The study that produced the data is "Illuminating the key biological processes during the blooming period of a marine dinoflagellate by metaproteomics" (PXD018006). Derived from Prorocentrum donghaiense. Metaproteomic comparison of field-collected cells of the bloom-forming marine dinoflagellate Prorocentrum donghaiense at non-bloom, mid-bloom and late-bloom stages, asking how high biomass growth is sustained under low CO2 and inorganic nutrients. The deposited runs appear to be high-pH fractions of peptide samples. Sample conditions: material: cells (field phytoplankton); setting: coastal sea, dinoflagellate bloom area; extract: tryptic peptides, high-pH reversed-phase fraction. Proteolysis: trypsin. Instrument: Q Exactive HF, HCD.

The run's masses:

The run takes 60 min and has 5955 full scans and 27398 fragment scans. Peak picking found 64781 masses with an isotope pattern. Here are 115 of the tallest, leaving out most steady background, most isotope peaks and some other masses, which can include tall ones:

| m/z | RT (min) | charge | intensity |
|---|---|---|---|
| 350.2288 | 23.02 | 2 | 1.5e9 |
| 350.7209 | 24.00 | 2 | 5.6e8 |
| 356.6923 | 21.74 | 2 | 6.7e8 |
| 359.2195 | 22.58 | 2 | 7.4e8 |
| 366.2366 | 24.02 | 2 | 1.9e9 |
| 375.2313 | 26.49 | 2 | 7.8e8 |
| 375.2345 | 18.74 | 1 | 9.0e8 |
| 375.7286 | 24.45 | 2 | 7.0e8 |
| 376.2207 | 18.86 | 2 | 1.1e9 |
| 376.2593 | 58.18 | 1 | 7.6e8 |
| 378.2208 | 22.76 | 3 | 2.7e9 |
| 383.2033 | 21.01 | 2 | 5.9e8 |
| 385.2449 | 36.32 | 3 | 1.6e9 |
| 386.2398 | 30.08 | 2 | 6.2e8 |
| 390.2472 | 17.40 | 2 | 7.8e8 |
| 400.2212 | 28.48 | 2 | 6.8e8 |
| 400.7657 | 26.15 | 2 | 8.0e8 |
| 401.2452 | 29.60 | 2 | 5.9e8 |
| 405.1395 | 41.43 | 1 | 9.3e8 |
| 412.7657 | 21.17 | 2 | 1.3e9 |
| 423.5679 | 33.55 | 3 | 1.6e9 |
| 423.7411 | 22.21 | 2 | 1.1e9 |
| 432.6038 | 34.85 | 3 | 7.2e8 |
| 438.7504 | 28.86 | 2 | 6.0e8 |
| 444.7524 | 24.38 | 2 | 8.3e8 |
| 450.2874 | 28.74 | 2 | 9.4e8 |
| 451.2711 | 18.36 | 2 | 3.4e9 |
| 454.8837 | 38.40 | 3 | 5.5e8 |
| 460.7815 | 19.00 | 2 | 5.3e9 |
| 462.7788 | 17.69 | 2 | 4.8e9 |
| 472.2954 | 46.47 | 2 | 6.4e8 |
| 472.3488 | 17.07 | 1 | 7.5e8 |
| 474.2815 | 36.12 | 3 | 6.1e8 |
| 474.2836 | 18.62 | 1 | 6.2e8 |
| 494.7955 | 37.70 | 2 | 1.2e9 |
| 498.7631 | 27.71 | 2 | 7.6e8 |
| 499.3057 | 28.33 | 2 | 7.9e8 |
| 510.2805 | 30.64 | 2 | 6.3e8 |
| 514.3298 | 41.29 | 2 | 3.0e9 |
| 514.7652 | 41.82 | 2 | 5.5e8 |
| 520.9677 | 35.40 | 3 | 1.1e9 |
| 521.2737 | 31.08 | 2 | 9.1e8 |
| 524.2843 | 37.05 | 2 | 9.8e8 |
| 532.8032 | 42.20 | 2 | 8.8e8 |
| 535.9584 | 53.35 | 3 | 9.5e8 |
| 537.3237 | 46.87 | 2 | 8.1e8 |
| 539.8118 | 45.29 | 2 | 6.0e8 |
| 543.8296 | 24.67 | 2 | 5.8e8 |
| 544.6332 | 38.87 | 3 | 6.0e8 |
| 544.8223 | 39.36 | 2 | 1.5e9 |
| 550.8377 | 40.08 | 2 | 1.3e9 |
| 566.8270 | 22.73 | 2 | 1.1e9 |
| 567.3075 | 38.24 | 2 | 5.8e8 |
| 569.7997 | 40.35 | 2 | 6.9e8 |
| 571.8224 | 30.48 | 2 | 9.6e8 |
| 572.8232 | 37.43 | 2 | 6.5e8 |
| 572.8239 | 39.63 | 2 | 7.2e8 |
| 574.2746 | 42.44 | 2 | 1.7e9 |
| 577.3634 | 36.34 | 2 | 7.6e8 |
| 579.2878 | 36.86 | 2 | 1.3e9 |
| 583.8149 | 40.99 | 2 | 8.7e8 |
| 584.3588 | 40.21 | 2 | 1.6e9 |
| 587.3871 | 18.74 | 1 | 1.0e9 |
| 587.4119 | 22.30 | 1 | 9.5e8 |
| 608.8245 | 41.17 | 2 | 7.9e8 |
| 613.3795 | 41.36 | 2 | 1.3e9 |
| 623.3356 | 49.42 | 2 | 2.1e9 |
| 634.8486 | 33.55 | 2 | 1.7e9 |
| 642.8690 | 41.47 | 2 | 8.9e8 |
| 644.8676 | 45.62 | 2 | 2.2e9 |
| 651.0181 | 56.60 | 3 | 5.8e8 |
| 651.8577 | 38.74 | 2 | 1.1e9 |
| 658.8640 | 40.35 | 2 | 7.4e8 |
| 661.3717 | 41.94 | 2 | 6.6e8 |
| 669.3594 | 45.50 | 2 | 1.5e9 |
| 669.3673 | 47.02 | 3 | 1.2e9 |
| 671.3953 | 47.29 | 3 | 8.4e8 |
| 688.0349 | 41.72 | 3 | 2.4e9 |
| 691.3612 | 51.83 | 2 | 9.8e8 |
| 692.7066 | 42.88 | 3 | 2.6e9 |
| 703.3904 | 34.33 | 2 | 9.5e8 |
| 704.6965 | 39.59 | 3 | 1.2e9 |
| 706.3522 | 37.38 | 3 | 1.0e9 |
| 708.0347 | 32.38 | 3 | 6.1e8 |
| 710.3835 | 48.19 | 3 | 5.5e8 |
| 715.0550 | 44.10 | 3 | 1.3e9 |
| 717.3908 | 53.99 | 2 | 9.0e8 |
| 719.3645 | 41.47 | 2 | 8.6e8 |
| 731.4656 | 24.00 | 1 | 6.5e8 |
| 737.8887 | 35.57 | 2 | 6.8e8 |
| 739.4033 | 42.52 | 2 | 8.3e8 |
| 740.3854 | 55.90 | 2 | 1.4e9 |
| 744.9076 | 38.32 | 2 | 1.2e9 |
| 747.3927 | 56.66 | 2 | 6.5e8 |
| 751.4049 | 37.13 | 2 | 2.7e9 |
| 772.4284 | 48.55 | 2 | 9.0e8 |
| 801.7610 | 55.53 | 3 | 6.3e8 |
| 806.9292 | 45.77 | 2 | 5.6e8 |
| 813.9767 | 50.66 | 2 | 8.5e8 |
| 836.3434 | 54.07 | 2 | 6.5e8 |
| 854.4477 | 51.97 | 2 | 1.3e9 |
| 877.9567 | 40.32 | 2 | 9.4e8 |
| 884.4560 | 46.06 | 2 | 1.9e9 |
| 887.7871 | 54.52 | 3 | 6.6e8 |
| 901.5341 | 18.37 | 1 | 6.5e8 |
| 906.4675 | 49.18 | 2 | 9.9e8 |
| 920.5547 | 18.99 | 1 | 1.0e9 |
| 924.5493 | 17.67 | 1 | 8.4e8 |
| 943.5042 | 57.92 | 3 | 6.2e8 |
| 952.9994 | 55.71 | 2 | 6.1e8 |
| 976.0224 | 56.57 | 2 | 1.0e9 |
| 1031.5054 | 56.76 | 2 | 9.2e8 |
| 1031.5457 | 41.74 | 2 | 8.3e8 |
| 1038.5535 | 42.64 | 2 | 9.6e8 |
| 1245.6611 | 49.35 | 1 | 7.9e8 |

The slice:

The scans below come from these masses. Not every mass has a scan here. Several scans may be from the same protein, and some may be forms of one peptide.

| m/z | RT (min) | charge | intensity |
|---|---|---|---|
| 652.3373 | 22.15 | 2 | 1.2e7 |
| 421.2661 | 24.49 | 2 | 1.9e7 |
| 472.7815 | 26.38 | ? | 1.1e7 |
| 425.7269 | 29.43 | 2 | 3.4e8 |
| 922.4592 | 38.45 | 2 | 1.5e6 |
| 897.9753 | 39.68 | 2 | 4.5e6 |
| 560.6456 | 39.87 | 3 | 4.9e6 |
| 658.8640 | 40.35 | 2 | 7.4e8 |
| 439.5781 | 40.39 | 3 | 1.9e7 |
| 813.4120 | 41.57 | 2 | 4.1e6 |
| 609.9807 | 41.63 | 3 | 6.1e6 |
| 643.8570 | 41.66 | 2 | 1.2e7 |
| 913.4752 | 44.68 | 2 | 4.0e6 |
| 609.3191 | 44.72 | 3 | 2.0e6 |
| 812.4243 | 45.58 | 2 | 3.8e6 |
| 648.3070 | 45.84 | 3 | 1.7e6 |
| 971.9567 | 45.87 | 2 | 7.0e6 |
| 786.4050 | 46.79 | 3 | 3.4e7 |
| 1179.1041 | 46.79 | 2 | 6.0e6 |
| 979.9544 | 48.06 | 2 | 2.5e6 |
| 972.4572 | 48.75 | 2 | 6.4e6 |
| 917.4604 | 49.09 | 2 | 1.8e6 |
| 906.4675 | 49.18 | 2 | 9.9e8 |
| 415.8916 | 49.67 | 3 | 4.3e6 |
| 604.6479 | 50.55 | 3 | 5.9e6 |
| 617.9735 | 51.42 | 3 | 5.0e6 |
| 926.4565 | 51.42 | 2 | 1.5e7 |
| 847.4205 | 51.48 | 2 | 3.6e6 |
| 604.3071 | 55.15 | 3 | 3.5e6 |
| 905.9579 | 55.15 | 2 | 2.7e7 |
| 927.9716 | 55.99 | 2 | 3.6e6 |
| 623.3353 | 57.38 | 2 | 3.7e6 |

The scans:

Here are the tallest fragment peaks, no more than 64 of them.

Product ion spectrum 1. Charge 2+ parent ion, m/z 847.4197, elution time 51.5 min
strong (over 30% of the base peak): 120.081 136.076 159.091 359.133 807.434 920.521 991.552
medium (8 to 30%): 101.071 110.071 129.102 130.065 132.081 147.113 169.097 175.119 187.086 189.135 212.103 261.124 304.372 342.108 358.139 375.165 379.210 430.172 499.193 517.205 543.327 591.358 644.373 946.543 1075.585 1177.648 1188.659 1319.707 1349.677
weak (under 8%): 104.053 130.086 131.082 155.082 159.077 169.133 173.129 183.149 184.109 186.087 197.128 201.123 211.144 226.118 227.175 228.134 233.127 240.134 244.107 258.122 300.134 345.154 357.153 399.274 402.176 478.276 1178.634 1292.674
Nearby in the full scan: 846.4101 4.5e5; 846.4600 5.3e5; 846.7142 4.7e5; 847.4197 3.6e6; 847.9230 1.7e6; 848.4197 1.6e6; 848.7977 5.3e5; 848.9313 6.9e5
ID: SAWGDWALYTASPLR
Confidence in the match: 99%
Other possibilities: none
Source protein: a variant or close relative of Uncharacterized protein (PCOR1329_LOCUS16203, A0ABN9QZ43, Prorocentrum cordatum)
Peak identities: 131.082 a2 | 136.076 imm(Y) | 159.077 b2 | 159.091 imm(W) | 175.119 y1 | 183.149 int PL-CO | 211.144 int PL | 244.107 int WG | 258.122 int AW | 345.154 b3 | 359.133 int WGD | 402.176 b4 | 430.172 int AWGD | 499.193 b5-H2O | 517.205 b5 | 543.327 y5 | 644.373 y6 | 807.434 y7 | 920.521 y8 | 991.552 y9 | 1177.648 y10 | 1292.674 y11 | 1349.677 y12

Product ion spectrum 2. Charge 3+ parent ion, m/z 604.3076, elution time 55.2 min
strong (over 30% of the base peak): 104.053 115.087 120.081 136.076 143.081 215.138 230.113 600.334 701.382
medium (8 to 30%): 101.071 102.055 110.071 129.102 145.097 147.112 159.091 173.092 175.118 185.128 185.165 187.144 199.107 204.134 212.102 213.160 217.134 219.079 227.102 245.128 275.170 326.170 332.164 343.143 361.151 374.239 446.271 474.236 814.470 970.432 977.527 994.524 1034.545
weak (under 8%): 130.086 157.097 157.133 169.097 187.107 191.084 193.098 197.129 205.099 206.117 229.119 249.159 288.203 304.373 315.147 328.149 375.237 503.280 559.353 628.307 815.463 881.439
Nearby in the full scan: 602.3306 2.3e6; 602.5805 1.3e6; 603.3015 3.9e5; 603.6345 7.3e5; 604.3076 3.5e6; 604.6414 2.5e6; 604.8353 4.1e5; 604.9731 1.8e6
ID: (carb)-VSMLATMGYITPEVAGK
Confidence in the match: 90%
Other possibilities: none
Source protein: a variant or close relative of Uncharacterized protein (PCOR1329_LOCUS16203, A0ABN9QZ43, Prorocentrum cordatum)
Peak identities: 102.055 imm(E) | 104.053 imm(M) | 115.087 a1 | 129.102 y1-H2O | 130.086 y1-NH3 | 136.076 imm(Y) | 143.081 b1 | 145.097 int AT-CO | 147.112 y1 | 157.133 int LA-CO | 173.092 int AT | 185.128 int LA | 187.107 y2-NH3 | 187.144 int IT-CO | 191.084 int SM-CO | 197.129 int IT-H2O | 199.107 int TP | 204.134 y2 | 212.102 b2-H2O | 215.138 int IT | 219.079 int SM | 227.102 int PE | 229.119 int EV | 230.113 b2 | 275.170 y3 | 326.170 int PEV | 328.149 int TPE | 332.164 int SML | 343.143 b3-H2O | 361.151 b3 | 374.239 y4 | 474.236 b4 | 503.280 y5 | 600.334 y6 | 628.307 b6-H2O | 701.382 y7 | 814.470 y8 | 977.527 y9 | 1034.545 y10

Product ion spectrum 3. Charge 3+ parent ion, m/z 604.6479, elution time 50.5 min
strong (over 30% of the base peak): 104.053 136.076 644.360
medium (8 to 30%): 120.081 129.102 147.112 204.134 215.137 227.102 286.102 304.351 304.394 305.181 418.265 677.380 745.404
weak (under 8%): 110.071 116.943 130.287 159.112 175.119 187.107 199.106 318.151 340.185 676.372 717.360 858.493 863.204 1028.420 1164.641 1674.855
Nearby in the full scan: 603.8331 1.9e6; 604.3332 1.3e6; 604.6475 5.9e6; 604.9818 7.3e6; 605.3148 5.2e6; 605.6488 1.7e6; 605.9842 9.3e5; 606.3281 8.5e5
ID: VSMLATMGYITPEITGK
Confidence in the match: 60%
Other possibilities: VSMLATMGYITPELTGK (40%)
Source protein: Uncharacterized protein (PCOR1329_LOCUS16203, A0ABN9QZ43, Prorocentrum cordatum)
Peak identities, assuming the first: 104.053 imm(M) | 129.102 y1-H2O | 136.076 imm(Y) | 147.112 y1 | 159.112 a2 | 187.107 b2 | 199.106 int TP | 204.134 y2 | 215.137 int IT | 227.102 int PE | 305.181 y3 | 318.151 b3 | 340.185 int PEI | 418.265 y4 | 644.360 y6 | 745.404 y7 | 858.493 y8

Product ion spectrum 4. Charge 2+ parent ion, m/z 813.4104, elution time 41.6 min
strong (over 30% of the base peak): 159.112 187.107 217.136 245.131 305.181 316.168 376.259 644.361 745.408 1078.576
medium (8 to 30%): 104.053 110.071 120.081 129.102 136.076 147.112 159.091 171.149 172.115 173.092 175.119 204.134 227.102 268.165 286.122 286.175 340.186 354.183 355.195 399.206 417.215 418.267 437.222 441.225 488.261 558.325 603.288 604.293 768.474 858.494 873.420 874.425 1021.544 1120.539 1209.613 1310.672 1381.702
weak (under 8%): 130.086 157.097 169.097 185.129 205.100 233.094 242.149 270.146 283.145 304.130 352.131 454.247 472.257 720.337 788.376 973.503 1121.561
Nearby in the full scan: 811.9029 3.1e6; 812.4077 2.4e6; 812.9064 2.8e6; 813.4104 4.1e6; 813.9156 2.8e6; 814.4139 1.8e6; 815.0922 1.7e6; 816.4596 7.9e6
ID: MLATMGYITPEITGK
Confidence in the match: 55%
Other possibilities: MLATMGYITPELTGK (35%)
Source protein: Uncharacterized protein (PCOR1329_LOCUS16203, A0ABN9QZ43, Prorocentrum cordatum)
Peak identities, assuming the first: 104.053 imm(M) | 129.102 y1-H2O | 130.086 y1-NH3 | 136.076 imm(Y) | 147.112 y1 | 173.092 int AT | 185.129 int LA | 187.107 y2-NH3 | 204.134 y2 | 205.100 int TM-CO | 217.136 a2 | 227.102 int PE | 233.094 int TM | 245.131 b2 | 268.165 int LAT-H2O | 286.122 int ATM-H2O | 286.175 int LAT | 304.130 int ATM | 305.181 y3 | 316.168 b3 | 340.186 int PEI | 352.131 int MGY | 399.206 b4-H2O | 417.215 b4 | 418.267 y4 | 644.361 y6 | 745.408 y7 | 858.494 y8 | 1078.576 y10 | 1209.613 y11 | 1310.672 y12 | 1381.702 y13

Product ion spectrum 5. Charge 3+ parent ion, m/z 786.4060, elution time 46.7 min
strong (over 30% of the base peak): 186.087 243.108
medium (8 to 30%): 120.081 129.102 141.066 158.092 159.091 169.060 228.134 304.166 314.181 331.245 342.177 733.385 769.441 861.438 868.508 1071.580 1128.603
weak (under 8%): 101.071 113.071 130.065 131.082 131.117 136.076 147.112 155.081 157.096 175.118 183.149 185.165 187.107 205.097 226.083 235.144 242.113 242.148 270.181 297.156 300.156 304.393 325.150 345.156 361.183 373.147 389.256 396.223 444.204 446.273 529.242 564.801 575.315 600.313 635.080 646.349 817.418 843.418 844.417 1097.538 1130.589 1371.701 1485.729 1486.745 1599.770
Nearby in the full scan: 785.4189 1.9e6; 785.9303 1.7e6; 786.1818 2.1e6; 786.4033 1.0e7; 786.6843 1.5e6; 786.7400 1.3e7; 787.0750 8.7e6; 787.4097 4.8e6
ID: NAGVFGVLNGGGWGPIRSAEDRK
Confidence in the match: 90%
Other possibilities: none
Source protein: Uncharacterized protein (PCOR1329_LOCUS16203, A0ABN9QZ43, Prorocentrum cordatum)
Peak identities: 120.081 imm(F) | 129.102 y1-H2O | 147.112 y1 | 155.081 int GP | 157.096 int GV | 158.092 a2 | 159.091 imm(W) | 169.060 b2-NH3 | 186.087 b2 | 205.097 int FG | 226.083 b3-NH3 | 228.134 int LN | 243.108 b3 | 270.181 int GVL | 314.181 a4 | 325.150 b4-NH3 | 342.177 b4 | 361.183 int GVFG | 529.242 b6-NH3 | 564.801 y10²⁺ | 600.313 y5-H2O | 844.417 y7-NH3 | 861.438 y7 | 1071.580 y9 | 1097.538 b22-NH3²⁺ | 1128.603 y10 | 1371.701 y12 | 1485.729 y14 | 1486.745 y14 iso1 | 1599.770 y15

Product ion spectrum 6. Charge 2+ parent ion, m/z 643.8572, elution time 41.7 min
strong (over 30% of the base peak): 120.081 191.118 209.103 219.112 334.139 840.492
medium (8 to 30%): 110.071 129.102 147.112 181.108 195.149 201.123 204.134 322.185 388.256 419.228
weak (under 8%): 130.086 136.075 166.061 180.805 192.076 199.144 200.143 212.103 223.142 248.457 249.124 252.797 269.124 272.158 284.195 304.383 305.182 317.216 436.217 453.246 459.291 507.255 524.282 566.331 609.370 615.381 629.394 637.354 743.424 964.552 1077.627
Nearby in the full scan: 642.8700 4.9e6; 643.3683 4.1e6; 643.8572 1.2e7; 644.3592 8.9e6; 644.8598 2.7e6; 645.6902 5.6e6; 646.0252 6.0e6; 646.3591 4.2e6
ID: FADIPNGLAALGK
Confidence in the match: 99%
Other possibilities: none
Source protein: Uncharacterized protein (PCOR1329_LOCUS16203, A0ABN9QZ43, Prorocentrum cordatum)
Peak identities: 120.081 imm(F) | 129.102 y1-H2O | 130.086 y1-NH3 | 147.112 y1 | 191.118 a2 | 204.134 y2 | 212.103 int PN | 219.112 b2 | 269.124 int PNG | 317.216 y3 | 334.139 b3 | 388.256 y4 | 453.246 int PNGLA | 459.291 y5 | 524.282 int PNGLAA | 629.394 y7 | 840.492 y9

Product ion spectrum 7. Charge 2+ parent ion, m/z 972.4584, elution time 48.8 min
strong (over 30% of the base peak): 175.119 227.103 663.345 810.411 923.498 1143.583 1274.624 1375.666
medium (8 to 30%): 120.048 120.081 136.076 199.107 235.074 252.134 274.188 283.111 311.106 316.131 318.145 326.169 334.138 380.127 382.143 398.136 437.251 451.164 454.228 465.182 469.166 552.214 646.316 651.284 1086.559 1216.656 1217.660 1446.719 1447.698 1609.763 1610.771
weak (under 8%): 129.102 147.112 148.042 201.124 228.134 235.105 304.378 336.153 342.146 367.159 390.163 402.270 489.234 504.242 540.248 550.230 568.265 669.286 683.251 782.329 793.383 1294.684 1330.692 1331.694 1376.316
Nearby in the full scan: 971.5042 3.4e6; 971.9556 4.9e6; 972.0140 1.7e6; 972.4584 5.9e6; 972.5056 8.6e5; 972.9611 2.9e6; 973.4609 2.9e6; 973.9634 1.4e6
ID: VSM(ox)YATMGYIFPEYVR isolated at M+1
Confidence in the match: 99%
Other possibilities: none
Source protein: Uncharacterized protein (PCOR1329_LOCUS16203, A0ABN9QZ43, Prorocentrum cordatum)
Peak identities: 120.081 imm(F) | 136.076 imm(Y) | 175.119 y1 | 199.107 int PE-CO | 227.103 int PE | 235.074 int SM(ox) | 274.188 y2 | 283.111 int M(ox)Y-CO | 311.106 int M(ox)Y | 316.131 b3-H2O | 318.145 int YAT-H2O | 334.138 b3 | 336.153 int YAT | 380.127 int SM(ox)Y-H2O | 382.143 int M(ox)YA | 390.163 int PEY | 398.136 int SM(ox)Y | 437.251 y3 | 489.234 int PEYV | 504.242 b5-CH4SO | 550.230 b5-H2O | 646.316 y5-NH3 | 651.284 b6-H2O | 663.345 y5 | 669.286 b6 | 782.329 b7-H2O | 793.383 y6-NH3 | 810.411 y6 | 923.498 y7 | 1086.559 y8 | 1143.583 y9 | 1274.624 y10 | 1375.666 y11 | 1446.719 y12 | 1609.763 y13 | 1610.771 y13 iso1

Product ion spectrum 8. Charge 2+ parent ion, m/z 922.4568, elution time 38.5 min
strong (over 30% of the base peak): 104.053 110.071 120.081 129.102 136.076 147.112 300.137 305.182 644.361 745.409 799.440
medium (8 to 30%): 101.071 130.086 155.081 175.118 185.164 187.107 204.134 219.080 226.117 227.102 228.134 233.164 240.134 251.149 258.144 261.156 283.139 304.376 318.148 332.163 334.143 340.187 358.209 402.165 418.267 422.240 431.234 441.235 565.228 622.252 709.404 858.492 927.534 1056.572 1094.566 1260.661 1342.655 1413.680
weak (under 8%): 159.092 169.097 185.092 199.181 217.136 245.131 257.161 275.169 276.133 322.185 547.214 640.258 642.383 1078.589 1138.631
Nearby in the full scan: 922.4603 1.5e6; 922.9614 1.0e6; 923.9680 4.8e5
ID: VSMLATM(diox)GYITPEITGK
Confidence in the match: 45%
Other possibilities: VSMLATM(diox)GYITPELTGK (45%)
Source protein: Uncharacterized protein (PCOR1329_LOCUS16203, A0ABN9QZ43, Prorocentrum cordatum)
Peak identities, assuming the first: 104.053 imm(M) | 129.102 y1-H2O | 130.086 y1-NH3 | 136.076 imm(Y) | 147.112 y1 | 169.097 b2-H2O | 187.107 b2 | 204.134 y2 | 217.136 int ML-CO | 219.080 int SM | 227.102 int PE | 245.131 int ML | 300.137 b3-H2O | 305.182 y3 | 318.148 b3 | 332.163 int SML | 340.187 int PEI | 418.267 y4 | 431.234 b4 | 441.235 int ITPE | 644.361 y6 | 745.409 y7 | 858.492 y8 | 1342.655 y12 | 1413.680 y13

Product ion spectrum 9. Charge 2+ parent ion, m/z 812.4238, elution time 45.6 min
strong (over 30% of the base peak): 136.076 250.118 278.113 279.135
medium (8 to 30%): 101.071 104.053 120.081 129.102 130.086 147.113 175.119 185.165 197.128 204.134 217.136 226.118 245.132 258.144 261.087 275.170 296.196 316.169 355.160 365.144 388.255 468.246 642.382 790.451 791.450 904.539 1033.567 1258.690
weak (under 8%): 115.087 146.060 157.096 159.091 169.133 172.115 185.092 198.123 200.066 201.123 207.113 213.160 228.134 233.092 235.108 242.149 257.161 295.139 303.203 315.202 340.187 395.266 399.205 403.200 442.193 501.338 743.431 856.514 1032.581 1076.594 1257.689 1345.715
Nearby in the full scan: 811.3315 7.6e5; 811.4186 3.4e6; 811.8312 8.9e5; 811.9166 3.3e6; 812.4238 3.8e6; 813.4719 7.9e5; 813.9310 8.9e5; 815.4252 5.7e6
ID: MLATMGYITPELVGK
Confidence in the match: 99%
Other possibilities: none
Source protein: Uncharacterized protein (PCOR1329_LOCUS16203, A0ABN9QZ43, Prorocentrum cordatum)
Peak identities: 104.053 imm(M) | 129.102 y1-H2O | 130.086 y1-NH3 | 136.076 imm(Y) | 147.113 y1 | 204.134 y2 | 217.136 a2 | 245.132 b2 | 303.203 y3 | 316.169 b3 | 340.187 int PEL | 399.205 b4-H2O | 642.382 y6 | 743.431 y7 | 856.514 y8 | 1076.594 y10

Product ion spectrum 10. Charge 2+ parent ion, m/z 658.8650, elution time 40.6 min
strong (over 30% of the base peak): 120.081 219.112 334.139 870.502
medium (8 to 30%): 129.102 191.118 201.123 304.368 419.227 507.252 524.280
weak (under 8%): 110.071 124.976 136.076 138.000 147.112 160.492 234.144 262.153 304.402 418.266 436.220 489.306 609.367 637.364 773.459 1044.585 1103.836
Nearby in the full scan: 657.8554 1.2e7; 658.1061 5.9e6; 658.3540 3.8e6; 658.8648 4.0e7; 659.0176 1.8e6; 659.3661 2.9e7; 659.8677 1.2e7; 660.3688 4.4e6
ID: FADIPNGLAAISK
Confidence in the match: 50%
Other possibilities: FADIPNGLAALSK (50%)
Source protein: Uncharacterized protein (PCOR1329_LOCUS16203, A0ABN9QZ43, Prorocentrum cordatum)
Peak identities, assuming the first: 120.081 imm(F) | 129.102 y1-H2O | 147.112 y1 | 191.118 a2 | 201.123 int IS | 219.112 b2 | 234.144 y2 | 334.139 b3 | 418.266 y4 | 489.306 y5 | 524.280 int PNGLAA | 870.502 y9

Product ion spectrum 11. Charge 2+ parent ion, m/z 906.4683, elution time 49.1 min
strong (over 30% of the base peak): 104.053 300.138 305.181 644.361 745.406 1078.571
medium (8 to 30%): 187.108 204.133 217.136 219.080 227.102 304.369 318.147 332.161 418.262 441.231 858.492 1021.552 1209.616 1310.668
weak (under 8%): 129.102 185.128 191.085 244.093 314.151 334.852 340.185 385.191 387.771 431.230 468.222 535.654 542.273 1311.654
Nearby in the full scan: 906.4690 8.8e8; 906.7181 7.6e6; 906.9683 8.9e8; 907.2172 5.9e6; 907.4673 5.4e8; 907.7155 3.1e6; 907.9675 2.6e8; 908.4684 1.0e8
ID: VSMLATMGYITPEITGK
Confidence in the match: 60%
Other possibilities: VSMLATMGYITPELTGK (40%)
Source protein: Uncharacterized protein (PCOR1329_LOCUS16203, A0ABN9QZ43, Prorocentrum cordatum)
Peak identities, assuming the first: 104.053 imm(M) | 129.102 y1-H2O | 185.128 int LA | 187.108 b2 | 191.085 int SM-CO | 204.133 y2 | 219.080 int SM | 227.102 int PE | 300.138 b3-H2O | 305.181 y3 | 314.151 int SML-H2O | 318.147 b3 | 332.161 int SML | 340.185 int PEI | 418.262 y4 | 431.230 b4 | 441.231 int ITPE | 644.361 y6 | 745.406 y7 | 858.492 y8 | 1021.552 y9 | 1078.571 y10 | 1209.616 y11 | 1310.668 y12

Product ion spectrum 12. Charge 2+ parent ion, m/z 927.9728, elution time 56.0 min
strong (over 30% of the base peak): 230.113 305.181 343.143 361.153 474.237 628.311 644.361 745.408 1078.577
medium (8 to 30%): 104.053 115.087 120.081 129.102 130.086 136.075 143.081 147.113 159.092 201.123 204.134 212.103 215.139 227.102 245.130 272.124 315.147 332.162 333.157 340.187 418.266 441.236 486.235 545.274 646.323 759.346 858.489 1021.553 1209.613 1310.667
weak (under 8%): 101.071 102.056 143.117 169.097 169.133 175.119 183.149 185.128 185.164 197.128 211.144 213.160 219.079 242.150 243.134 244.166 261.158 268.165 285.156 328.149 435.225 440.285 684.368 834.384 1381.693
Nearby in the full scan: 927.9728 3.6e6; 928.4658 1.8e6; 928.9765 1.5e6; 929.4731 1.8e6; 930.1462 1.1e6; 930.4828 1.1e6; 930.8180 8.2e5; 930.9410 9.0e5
ID: (carb)-VSMLATMGYITPEITGK
Confidence in the match: 45%
Other possibilities: (carb)-VSMLATMGYITPELTGK (45%)
Source protein: Uncharacterized protein (PCOR1329_LOCUS16203, A0ABN9QZ43, Prorocentrum cordatum)
Peak identities, assuming the first: 102.056 imm(E) | 104.053 imm(M) | 115.087 a1 | 129.102 y1-H2O | 130.086 y1-NH3 | 136.075 imm(Y) | 143.081 b1 | 147.113 y1 | 185.128 int LA | 197.128 int IT-H2O | 204.134 y2 | 212.103 b2-H2O | 215.139 int IT | 219.079 int SM | 227.102 int PE | 230.113 b2 | 243.134 int EI | 245.130 int ML | 305.181 y3 | 328.149 int TPE | 332.162 int SML | 333.157 a3 | 340.187 int PEI | 343.143 b3-H2O | 361.153 b3 | 418.266 y4 | 435.225 int GYIT | 441.236 int ITPE | 474.237 b4 | 545.274 b5 | 628.311 b6-H2O | 644.361 y6 | 646.323 b6 | 745.408 y7 | 759.346 b7-H2O | 834.384 b8 | 858.489 y8 | 1021.553 y9 | 1078.577 y10 | 1209.613 y11 | 1310.667 y12 | 1381.693 y13

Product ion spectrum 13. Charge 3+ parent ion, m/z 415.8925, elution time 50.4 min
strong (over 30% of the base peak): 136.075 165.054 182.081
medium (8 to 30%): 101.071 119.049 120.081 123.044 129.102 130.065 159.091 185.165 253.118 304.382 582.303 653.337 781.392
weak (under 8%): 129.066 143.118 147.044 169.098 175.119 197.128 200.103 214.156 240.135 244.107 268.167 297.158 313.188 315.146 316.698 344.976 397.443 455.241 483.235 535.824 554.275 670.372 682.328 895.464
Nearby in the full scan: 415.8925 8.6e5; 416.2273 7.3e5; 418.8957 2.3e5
ID: VPAAGWAQIVAY
Confidence in the match: 99%
Other possibilities: none
Source protein: Uncharacterized protein (PCOR1329_LOCUS16203, A0ABN9QZ43, Prorocentrum cordatum)
Peak identities: 101.071 imm(Q) | 129.066 int AG | 136.075 imm(Y) | 159.091 imm(W) | 169.098 int PA | 182.081 y1 | 197.128 b2 | 200.103 int AQ | 240.135 int PAA | 244.107 int GW | 253.118 y2 | 268.167 b3 | 297.158 int PAAG | 313.188 int AQI | 315.146 int AGW | 483.235 int PAAGW | 554.275 int PAAGWA | 582.303 b6 | 653.337 b7 | 781.392 b8

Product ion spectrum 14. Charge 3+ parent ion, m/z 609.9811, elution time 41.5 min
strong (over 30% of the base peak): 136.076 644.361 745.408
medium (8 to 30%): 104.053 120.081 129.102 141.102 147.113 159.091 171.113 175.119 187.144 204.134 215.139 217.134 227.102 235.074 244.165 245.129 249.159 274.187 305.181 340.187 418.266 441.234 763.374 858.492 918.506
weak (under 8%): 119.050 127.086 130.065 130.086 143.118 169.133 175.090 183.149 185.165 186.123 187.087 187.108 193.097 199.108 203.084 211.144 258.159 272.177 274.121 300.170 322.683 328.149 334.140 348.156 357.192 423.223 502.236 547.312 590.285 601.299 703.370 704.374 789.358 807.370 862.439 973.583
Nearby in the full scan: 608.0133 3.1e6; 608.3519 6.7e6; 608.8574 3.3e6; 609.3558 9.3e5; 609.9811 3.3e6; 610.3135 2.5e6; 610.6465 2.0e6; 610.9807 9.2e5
ID: VSM(ox)LATMGYITPEITGK
Confidence in the match: 55%
Other possibilities: VSM(ox)LATMGYITPELTGK (40%)
Source protein: Uncharacterized protein (PCOR1329_LOCUS16203, A0ABN9QZ43, Prorocentrum cordatum)
Peak identities, assuming the first: 104.053 imm(M) | 129.102 y1-H2O | 130.086 y1-NH3 | 136.076 imm(Y) | 147.113 y1 | 171.113 int TP-CO | 186.123 y2-H2O | 187.108 b2 | 187.144 int IT-CO | 199.108 int TP | 204.134 y2 | 215.139 int IT | 227.102 int PE | 235.074 int SM(ox) | 305.181 y3 | 322.683 y6²⁺ | 328.149 int TPE | 334.140 b3 | 340.187 int PEI | 348.156 int SM(ox)L | 418.266 y4 | 441.234 int ITPE | 547.312 y5 | 601.299 b6-H2O | 644.361 y6 | 745.408 y7 | 789.358 b8-H2O | 807.370 b8 | 858.492 y8

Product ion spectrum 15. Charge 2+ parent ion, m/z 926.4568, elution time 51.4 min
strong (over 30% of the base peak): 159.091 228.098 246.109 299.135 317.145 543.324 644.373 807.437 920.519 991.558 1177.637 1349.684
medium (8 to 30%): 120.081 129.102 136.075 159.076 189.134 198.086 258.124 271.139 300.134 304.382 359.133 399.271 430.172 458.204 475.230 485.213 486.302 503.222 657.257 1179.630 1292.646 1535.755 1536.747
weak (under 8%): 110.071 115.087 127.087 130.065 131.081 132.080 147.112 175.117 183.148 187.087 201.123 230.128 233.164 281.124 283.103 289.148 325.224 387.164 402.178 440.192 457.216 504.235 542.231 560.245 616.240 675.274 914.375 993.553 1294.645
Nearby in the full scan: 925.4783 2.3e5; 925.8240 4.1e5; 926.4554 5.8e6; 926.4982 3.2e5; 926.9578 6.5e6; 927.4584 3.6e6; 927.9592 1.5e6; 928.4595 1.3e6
Relative to scan 1, the neutral mass is about 158.07 Da heavier. Shared peaks include that scan's y5, y6, y7, y8, y9, y10, y11 and y12. Moved by the same mass: that scan's b2 to 317.145 (b4 here), b3 to 503.222 (b5 here), b4 to 560.245 (b6 here), b5 to 675.274 (b7 here).
ID: TGSAWGDWALYTASPLR
Confidence in the match: 99%
Other possibilities: none
Source protein: a variant or close relative of Uncharacterized protein (PCOR1329_LOCUS16203, A0ABN9QZ43, Prorocentrum cordatum)
Peak identities: 131.081 a2 | 136.075 imm(Y) | 159.076 b2 | 159.091 imm(W) | 175.117 y1 | 228.098 b3-H2O | 230.128 int AW-CO | 246.109 b3 | 258.124 int AW | 289.148 a4 | 299.135 b4-H2O | 317.145 b4 | 359.133 int WGD | 402.178 int GSAW | 430.172 int AWGD | 475.230 a5 | 485.213 b5-H2O | 503.222 b5 | 542.231 b6-H2O | 543.324 y5 | 560.245 b6 | 644.373 y6 | 657.257 b7-H2O | 675.274 b7 | 807.437 y7 | 914.375 b9-H2O | 920.519 y8 | 991.558 y9 | 1177.637 y10 | 1292.646 y11 | 1349.684 y12 | 1535.755 y13 | 1536.747 y13 iso1

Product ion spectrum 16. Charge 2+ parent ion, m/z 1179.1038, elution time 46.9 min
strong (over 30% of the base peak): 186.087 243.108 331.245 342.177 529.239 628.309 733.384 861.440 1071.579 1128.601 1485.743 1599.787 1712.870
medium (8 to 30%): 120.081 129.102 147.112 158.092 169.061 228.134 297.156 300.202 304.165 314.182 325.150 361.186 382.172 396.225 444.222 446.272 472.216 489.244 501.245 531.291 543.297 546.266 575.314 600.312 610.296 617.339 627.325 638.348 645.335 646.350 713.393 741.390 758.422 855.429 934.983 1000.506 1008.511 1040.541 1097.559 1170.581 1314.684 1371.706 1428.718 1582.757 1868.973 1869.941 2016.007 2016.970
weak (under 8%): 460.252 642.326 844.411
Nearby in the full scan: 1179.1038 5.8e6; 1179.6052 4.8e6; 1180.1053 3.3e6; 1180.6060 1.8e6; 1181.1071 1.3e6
The same neutral mass as scan 5, at another charge and at about the same time. The peaks in common include scan 5's b4, y1, y7, y9, y10, y12, y14 and y15.
ID: NAGVFGVLNGGGWGPIRSAEDRK
Confidence in the match: 99%
Other possibilities: none
Source protein: Uncharacterized protein (PCOR1329_LOCUS16203, A0ABN9QZ43, Prorocentrum cordatum)
Peak identities: 120.081 imm(F) | 129.102 y1-H2O | 147.112 y1 | 158.092 a2 | 169.061 b2-NH3 | 186.087 b2 | 228.134 int LN | 243.108 b3 | 304.165 int GVF | 314.182 a4 | 325.150 b4-NH3 | 342.177 b4 | 361.186 int GVFG | 472.216 b5-NH3 | 489.244 b5 | 529.239 b6-NH3 | 546.266 b6 | 600.312 y5-H2O | 617.339 a7 | 627.325 b7-H2O | 628.309 b7-NH3 | 645.335 b7 | 741.390 b8-NH3 | 758.422 b8 | 844.411 y7-NH3 | 855.429 b9-NH3 | 861.440 y7 | 934.983 y18²⁺ | 1008.511 y19²⁺ | 1071.579 y9 | 1097.559 b22-NH3²⁺ | 1128.601 y10 | 1170.581 p-NH3²⁺ | 1314.684 y11 | 1371.706 y12 | 1428.718 y13 | 1485.743 y14 | 1582.757 y15-NH3 | 1599.787 y15 | 1712.870 y16 | 1868.973 y18 | 2016.007 y19

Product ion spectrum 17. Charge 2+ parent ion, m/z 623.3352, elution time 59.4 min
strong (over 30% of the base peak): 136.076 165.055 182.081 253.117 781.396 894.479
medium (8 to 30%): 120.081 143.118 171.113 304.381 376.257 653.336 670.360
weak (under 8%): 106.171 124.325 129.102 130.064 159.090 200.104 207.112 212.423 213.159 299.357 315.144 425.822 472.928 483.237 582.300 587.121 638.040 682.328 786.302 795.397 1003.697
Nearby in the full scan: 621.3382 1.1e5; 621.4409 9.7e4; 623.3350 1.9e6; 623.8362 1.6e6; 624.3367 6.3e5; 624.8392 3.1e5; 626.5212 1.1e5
Same neutral mass as scan 13, in a different charge state, but 9 min later. Recurring here: that scan's b6, b7, b8, y1 and y2.
ID: VPAAGWAQIVAY
Confidence in the match: 99%
Other possibilities: none
Source protein: Uncharacterized protein (PCOR1329_LOCUS16203, A0ABN9QZ43, Prorocentrum cordatum)
Peak identities: 136.076 imm(Y) | 143.118 int VA-CO | 159.090 imm(W) | 171.113 int VA | 182.081 y1 | 200.104 int AQ | 213.159 int IV | 253.117 y2 | 315.144 int AGW | 582.300 b6 | 653.336 b7 | 781.396 b8 | 894.479 b9

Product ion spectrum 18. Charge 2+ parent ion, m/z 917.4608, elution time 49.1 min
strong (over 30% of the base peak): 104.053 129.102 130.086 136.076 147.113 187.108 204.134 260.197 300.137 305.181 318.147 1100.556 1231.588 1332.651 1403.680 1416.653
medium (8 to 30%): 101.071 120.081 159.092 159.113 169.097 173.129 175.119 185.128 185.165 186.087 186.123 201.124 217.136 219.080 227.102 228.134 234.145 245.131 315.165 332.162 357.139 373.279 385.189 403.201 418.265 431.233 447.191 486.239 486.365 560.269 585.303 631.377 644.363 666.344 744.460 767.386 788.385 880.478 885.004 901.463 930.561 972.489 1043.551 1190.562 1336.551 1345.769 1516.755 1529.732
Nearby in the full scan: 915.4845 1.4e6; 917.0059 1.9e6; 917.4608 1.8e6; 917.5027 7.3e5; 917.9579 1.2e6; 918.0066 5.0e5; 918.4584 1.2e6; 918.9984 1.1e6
ID: VSMLATMGYITPEITGK and a sodium ion in place of a proton (+21.982 Da), position not fixed by the fragments
Confidence in the match: 45%
Other possibilities: VSMLATMGYITPELTGK plus a sodium ion in place of a proton (+21.982 Da), site not determined (45%)
Source protein: Uncharacterized protein (PCOR1329_LOCUS16203, A0ABN9QZ43, Prorocentrum cordatum)
Peak identities, assuming the first: 104.053 imm(M) | 129.102 y1-H2O | 130.086 y1-NH3 | 136.076 imm(Y) | 147.113 y1 | 159.113 a2 | 169.097 b2-H2O | 185.128 int LA | 186.123 y2-H2O | 187.108 b2 | 204.134 y2 | 217.136 int ML-CO | 219.080 int SM | 245.131 int ML | 300.137 b3-H2O | 305.181 y3 | 318.147 b3 | 332.162 int SML | 403.201 int SMLA | 418.265 y4 | 431.233 b4 | 585.303 b6-H2O | 666.344 y6 | 767.386 y7 | 880.478 y8 | 1100.556 y10 | 1231.588 y11 | 1332.651 y12 | 1403.680 y13 | 1416.653 b13 | 1516.755 y14 | 1529.732 b14

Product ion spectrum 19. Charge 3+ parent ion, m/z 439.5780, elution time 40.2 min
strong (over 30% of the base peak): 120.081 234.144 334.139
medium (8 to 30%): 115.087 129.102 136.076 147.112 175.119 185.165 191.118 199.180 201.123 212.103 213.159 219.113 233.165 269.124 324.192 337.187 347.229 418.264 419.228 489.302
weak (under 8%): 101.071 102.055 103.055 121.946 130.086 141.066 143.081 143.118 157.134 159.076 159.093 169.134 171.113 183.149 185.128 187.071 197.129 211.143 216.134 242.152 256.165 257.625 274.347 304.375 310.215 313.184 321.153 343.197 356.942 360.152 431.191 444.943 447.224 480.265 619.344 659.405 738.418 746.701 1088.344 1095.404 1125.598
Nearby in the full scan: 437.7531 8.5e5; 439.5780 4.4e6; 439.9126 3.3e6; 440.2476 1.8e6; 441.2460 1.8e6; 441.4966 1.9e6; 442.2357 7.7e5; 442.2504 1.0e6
ID: FADIPNGLAAISK
Confidence in the match: 50%
Other possibilities: FADIPNGLAALSK (50%)
Source protein: Uncharacterized protein (PCOR1329_LOCUS16203, A0ABN9QZ43, Prorocentrum cordatum)
Peak identities, assuming the first: 115.087 int AA-CO | 120.081 imm(F) | 129.102 y1-H2O | 130.086 y1-NH3 | 143.081 int AA | 143.118 int GL-CO | 147.112 y1 | 157.134 int LA-CO | 159.076 int AD-CO | 171.113 int GL | 183.149 int IP-CO | 185.128 int LA | 187.071 int AD | 191.118 a2 | 201.123 y4-NH3²⁺ | 211.143 int IP | 212.103 int PN | 216.134 y2-H2O | 219.113 b2 | 234.144 y2 | 256.165 int LAA | 269.124 int PNG | 313.184 int GLAA | 334.139 b3 | 343.197 int AAIS | 347.229 y3 | 418.264 y4 | 419.228 a4 | 447.224 b4 | 489.302 y5 | 659.405 y7

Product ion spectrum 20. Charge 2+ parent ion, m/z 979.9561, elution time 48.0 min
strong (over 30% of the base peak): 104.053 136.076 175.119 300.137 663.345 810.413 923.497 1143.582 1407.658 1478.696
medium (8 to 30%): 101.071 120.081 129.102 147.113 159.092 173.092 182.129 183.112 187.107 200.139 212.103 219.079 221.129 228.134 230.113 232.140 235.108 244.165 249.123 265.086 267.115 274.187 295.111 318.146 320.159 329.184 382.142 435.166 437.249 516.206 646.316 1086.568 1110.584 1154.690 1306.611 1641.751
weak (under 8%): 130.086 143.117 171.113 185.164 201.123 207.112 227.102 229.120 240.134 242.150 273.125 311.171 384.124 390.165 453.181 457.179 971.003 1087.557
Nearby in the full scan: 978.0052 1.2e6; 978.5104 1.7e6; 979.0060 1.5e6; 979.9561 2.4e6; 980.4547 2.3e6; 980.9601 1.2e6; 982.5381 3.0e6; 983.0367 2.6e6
ID: VSM(ox)YATM(ox)GYIFPEYVR
Confidence in the match: 99%
Other possibilities: none
Source protein: Uncharacterized protein (PCOR1329_LOCUS16203, A0ABN9QZ43, Prorocentrum cordatum)
Peak identities: 104.053 imm(M) | 120.081 imm(F) | 136.076 imm(Y) | 173.092 int AT | 175.119 y1 | 187.107 b2 | 207.112 int YA-CO | 227.102 int PE | 235.108 int YA | 274.187 y2 | 382.142 int M(ox)YA | 390.165 int PEY | 437.249 y3 | 646.316 y5-NH3 | 663.345 y5 | 810.413 y6 | 923.497 y7 | 1086.568 y8 | 1143.582 y9

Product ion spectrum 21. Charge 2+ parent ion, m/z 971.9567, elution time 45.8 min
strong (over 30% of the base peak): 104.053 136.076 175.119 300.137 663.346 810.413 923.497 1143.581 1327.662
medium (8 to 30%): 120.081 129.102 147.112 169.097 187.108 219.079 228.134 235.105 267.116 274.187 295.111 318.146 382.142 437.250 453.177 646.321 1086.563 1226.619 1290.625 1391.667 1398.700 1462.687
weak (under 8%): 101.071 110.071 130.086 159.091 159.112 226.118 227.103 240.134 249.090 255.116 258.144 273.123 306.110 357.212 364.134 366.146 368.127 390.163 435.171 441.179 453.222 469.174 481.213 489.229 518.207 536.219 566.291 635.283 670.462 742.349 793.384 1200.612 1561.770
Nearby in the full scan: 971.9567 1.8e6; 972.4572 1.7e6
Relative to scan 20, the neutral mass is about 16.00 Da lighter. The peaks in common include that scan's y1, y2, y3, y5, y6, y7, y8 and y9.
ID: VSMYATM(ox)GYIFPEYVR
Confidence in the match: 99%
Other possibilities: none
Source protein: Uncharacterized protein (PCOR1329_LOCUS16203, A0ABN9QZ43, Prorocentrum cordatum)
Peak identities: 104.053 imm(M) | 120.081 imm(F) | 136.076 imm(Y) | 159.112 a2 | 169.097 b2-H2O | 175.119 y1 | 187.108 b2 | 219.079 int SM | 227.103 int PE | 235.105 int YA | 249.090 int TM(ox) | 267.116 int MY-CO | 274.187 y2 | 295.111 int MY | 300.137 b3-H2O | 306.110 int TM(ox)G | 318.146 b3 | 364.134 int SMY-H2O | 366.146 int MYA | 368.127 int M(ox)GY | 382.142 int SMY | 390.163 int PEY | 437.250 y3 | 453.177 int SMYA | 469.174 int TM(ox)GY | 481.213 b4 | 566.291 y4 | 635.283 b6-H2O | 646.321 y5-NH3 | 663.346 y5 | 793.384 y6-NH3 | 810.413 y6 | 923.497 y7 | 1086.563 y8 | 1143.581 y9 | 1226.619 y10-CH4SO | 1290.625 y10 | 1327.662 y11-CH4SO | 1391.667 y11 | 1398.700 y12-CH4SO | 1561.770 y13-CH4SO

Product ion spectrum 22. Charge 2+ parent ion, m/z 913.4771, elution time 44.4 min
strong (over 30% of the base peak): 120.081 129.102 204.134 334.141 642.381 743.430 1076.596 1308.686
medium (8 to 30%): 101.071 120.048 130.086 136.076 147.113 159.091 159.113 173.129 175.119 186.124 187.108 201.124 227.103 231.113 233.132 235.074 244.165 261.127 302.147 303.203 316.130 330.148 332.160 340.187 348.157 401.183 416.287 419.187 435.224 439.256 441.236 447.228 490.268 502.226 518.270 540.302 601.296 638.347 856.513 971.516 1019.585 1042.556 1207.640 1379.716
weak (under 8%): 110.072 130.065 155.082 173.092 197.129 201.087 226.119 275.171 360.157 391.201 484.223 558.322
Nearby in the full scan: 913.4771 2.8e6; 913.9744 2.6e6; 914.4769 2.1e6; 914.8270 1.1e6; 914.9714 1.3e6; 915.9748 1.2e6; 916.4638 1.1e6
Compared with scan 9, the neutral mass is about 202.11 Da heavier. Recurring here: that scan's y1, y2, y3, y6, y7, y8 and y10. Shifted by that mass: scan 9's b2 to 447.228 (b4 here).
ID: VSM(ox)LATMGYITPELVGK
Confidence in the match: 99%
Other possibilities: none
Source protein: Uncharacterized protein (PCOR1329_LOCUS16203, A0ABN9QZ43, Prorocentrum cordatum)
Peak identities: 129.102 y1-H2O | 130.086 y1-NH3 | 136.076 imm(Y) | 147.113 y1 | 155.082 int AT-H2O | 159.113 a2 | 173.092 int AT | 186.124 y2-H2O | 187.108 b2 | 204.134 y2 | 227.103 int PE | 233.132 int M(ox)L-CO | 235.074 int SM(ox) | 261.127 int M(ox)L | 303.203 y3 | 316.130 b3-H2O | 330.148 int SM(ox)L-H2O | 334.141 b3 | 340.187 int PEL | 348.157 int SM(ox)L | 416.287 y4 | 435.224 int GYIT | 439.256 int PELV | 441.236 int ITPE | 447.228 b4 | 601.296 b6-H2O | 642.381 y6 | 743.430 y7 | 856.513 y8 | 1019.585 y9 | 1076.596 y10 | 1207.640 y11 | 1308.686 y12 | 1379.716 y13

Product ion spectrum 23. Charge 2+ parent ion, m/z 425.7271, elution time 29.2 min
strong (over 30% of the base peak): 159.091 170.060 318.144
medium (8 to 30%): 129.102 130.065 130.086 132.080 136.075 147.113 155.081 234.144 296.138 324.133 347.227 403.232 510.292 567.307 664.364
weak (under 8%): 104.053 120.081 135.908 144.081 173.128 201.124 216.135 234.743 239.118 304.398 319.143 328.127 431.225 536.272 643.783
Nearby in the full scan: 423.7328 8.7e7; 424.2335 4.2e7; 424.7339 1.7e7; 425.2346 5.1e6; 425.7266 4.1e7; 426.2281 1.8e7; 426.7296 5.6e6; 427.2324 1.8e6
ID: WPGYISK
Confidence in the match: 50%
Other possibilities: WPGYLSK (50%)
Source protein: Uncharacterized protein (PCOR1329_LOCUS16203, A0ABN9QZ43, Prorocentrum cordatum)
Peak identities, assuming the first: 129.102 y1-H2O | 130.086 y1-NH3 | 136.075 imm(Y) | 147.113 y1 | 155.081 int PG | 159.091 imm(W) | 173.128 int IS-CO | 201.124 int IS | 216.135 y2-H2O | 234.144 y2 | 318.144 int PGY | 347.227 y3 | 431.225 int PGYI | 510.292 y4 | 567.307 y5 | 664.364 y6

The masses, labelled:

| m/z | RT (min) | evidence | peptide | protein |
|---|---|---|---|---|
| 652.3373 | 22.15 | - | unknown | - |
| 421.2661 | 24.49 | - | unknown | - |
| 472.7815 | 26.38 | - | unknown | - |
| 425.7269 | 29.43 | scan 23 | WPGYISK (I or L uncertain) | Uncharacterized protein (A0ABN9QZ43) |
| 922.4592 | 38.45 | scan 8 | VSMLATM(diox)GYITPEITGK (I or L uncertain) | Uncharacterized protein (A0ABN9QZ43) |
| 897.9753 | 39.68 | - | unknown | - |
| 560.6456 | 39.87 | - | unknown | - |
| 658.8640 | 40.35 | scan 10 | FADIPNGLAAISK (I or L uncertain) | Uncharacterized protein (A0ABN9QZ43) |
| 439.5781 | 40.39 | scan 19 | FADIPNGLAAISK (I or L uncertain) | Uncharacterized protein (A0ABN9QZ43) |
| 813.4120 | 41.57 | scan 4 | MLATMGYITPEITGK (I or L uncertain) | Uncharacterized protein (A0ABN9QZ43) |
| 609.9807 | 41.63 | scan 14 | VSM(ox)LATMGYITPEITGK (I or L uncertain) | Uncharacterized protein (A0ABN9QZ43) |
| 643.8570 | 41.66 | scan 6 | FADIPNGLAALGK | Uncharacterized protein (A0ABN9QZ43) |
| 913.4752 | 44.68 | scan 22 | VSM(ox)LATMGYITPELVGK | Uncharacterized protein (A0ABN9QZ43) |
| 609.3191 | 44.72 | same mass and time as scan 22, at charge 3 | VSM(ox)LATMGYITPELVGK | Uncharacterized protein (A0ABN9QZ43) |
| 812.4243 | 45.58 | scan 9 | MLATMGYITPELVGK | Uncharacterized protein (A0ABN9QZ43) |
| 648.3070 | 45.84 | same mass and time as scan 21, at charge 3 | VSMYATM(ox)GYIFPEYVR | Uncharacterized protein (A0ABN9QZ43) |
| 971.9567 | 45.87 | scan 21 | VSMYATM(ox)GYIFPEYVR | Uncharacterized protein (A0ABN9QZ43) |
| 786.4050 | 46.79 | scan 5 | NAGVFGVLNGGGWGPIRSAEDRK | Uncharacterized protein (A0ABN9QZ43) |
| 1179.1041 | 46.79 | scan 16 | NAGVFGVLNGGGWGPIRSAEDRK | Uncharacterized protein (A0ABN9QZ43) |
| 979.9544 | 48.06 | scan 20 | VSM(ox)YATM(ox)GYIFPEYVR | Uncharacterized protein (A0ABN9QZ43) |
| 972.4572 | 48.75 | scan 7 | VSM(ox)YATMGYIFPEYVR isolated at M+1 | Uncharacterized protein (A0ABN9QZ43) |
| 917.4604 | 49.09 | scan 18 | VSMLATMGYITPEITGK with a sodium ion in place of a proton (+21.982 Da) (unlocalised) (I or L uncertain) | Uncharacterized protein (A0ABN9QZ43) |
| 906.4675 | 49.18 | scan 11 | VSMLATMGYITPEITGK (I or L uncertain) | Uncharacterized protein (A0ABN9QZ43) |
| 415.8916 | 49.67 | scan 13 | VPAAGWAQIVAY | Uncharacterized protein (A0ABN9QZ43) |
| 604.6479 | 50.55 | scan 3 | VSMLATMGYITPEITGK (I or L uncertain) | Uncharacterized protein (A0ABN9QZ43) |
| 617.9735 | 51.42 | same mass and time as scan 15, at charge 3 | TGSAWGDWALYTASPLR | a variant or close relative of Uncharacterized protein (A0ABN9QZ43) |
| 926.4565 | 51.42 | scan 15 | TGSAWGDWALYTASPLR | a variant or close relative of Uncharacterized protein (A0ABN9QZ43) |
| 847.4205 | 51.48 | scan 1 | SAWGDWALYTASPLR | a variant or close relative of Uncharacterized protein (A0ABN9QZ43) |
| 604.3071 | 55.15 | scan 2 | (carb)-VSMLATMGYITPEVAGK | a variant or close relative of Uncharacterized protein (A0ABN9QZ43) |
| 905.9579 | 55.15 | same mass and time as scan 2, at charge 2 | (carb)-VSMLATMGYITPEVAGK | a variant or close relative of Uncharacterized protein (A0ABN9QZ43) |
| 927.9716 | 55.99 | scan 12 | (carb)-VSMLATMGYITPEITGK (I or L uncertain) | Uncharacterized protein (A0ABN9QZ43) |
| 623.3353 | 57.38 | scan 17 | VPAAGWAQIVAY | Uncharacterized protein (A0ABN9QZ43) |

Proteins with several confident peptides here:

- Scans 1, 2, 3, 4, 5, 6, 7, 8, 9, 10, 11, 12, 13, 14, 15, 16, 17, 18, 19, 20, 21, 22 and 23: 13 peptides of Uncharacterized protein (PCOR1329_LOCUS16203, A0ABN9QZ43, Prorocentrum cordatum) or of its close relatives.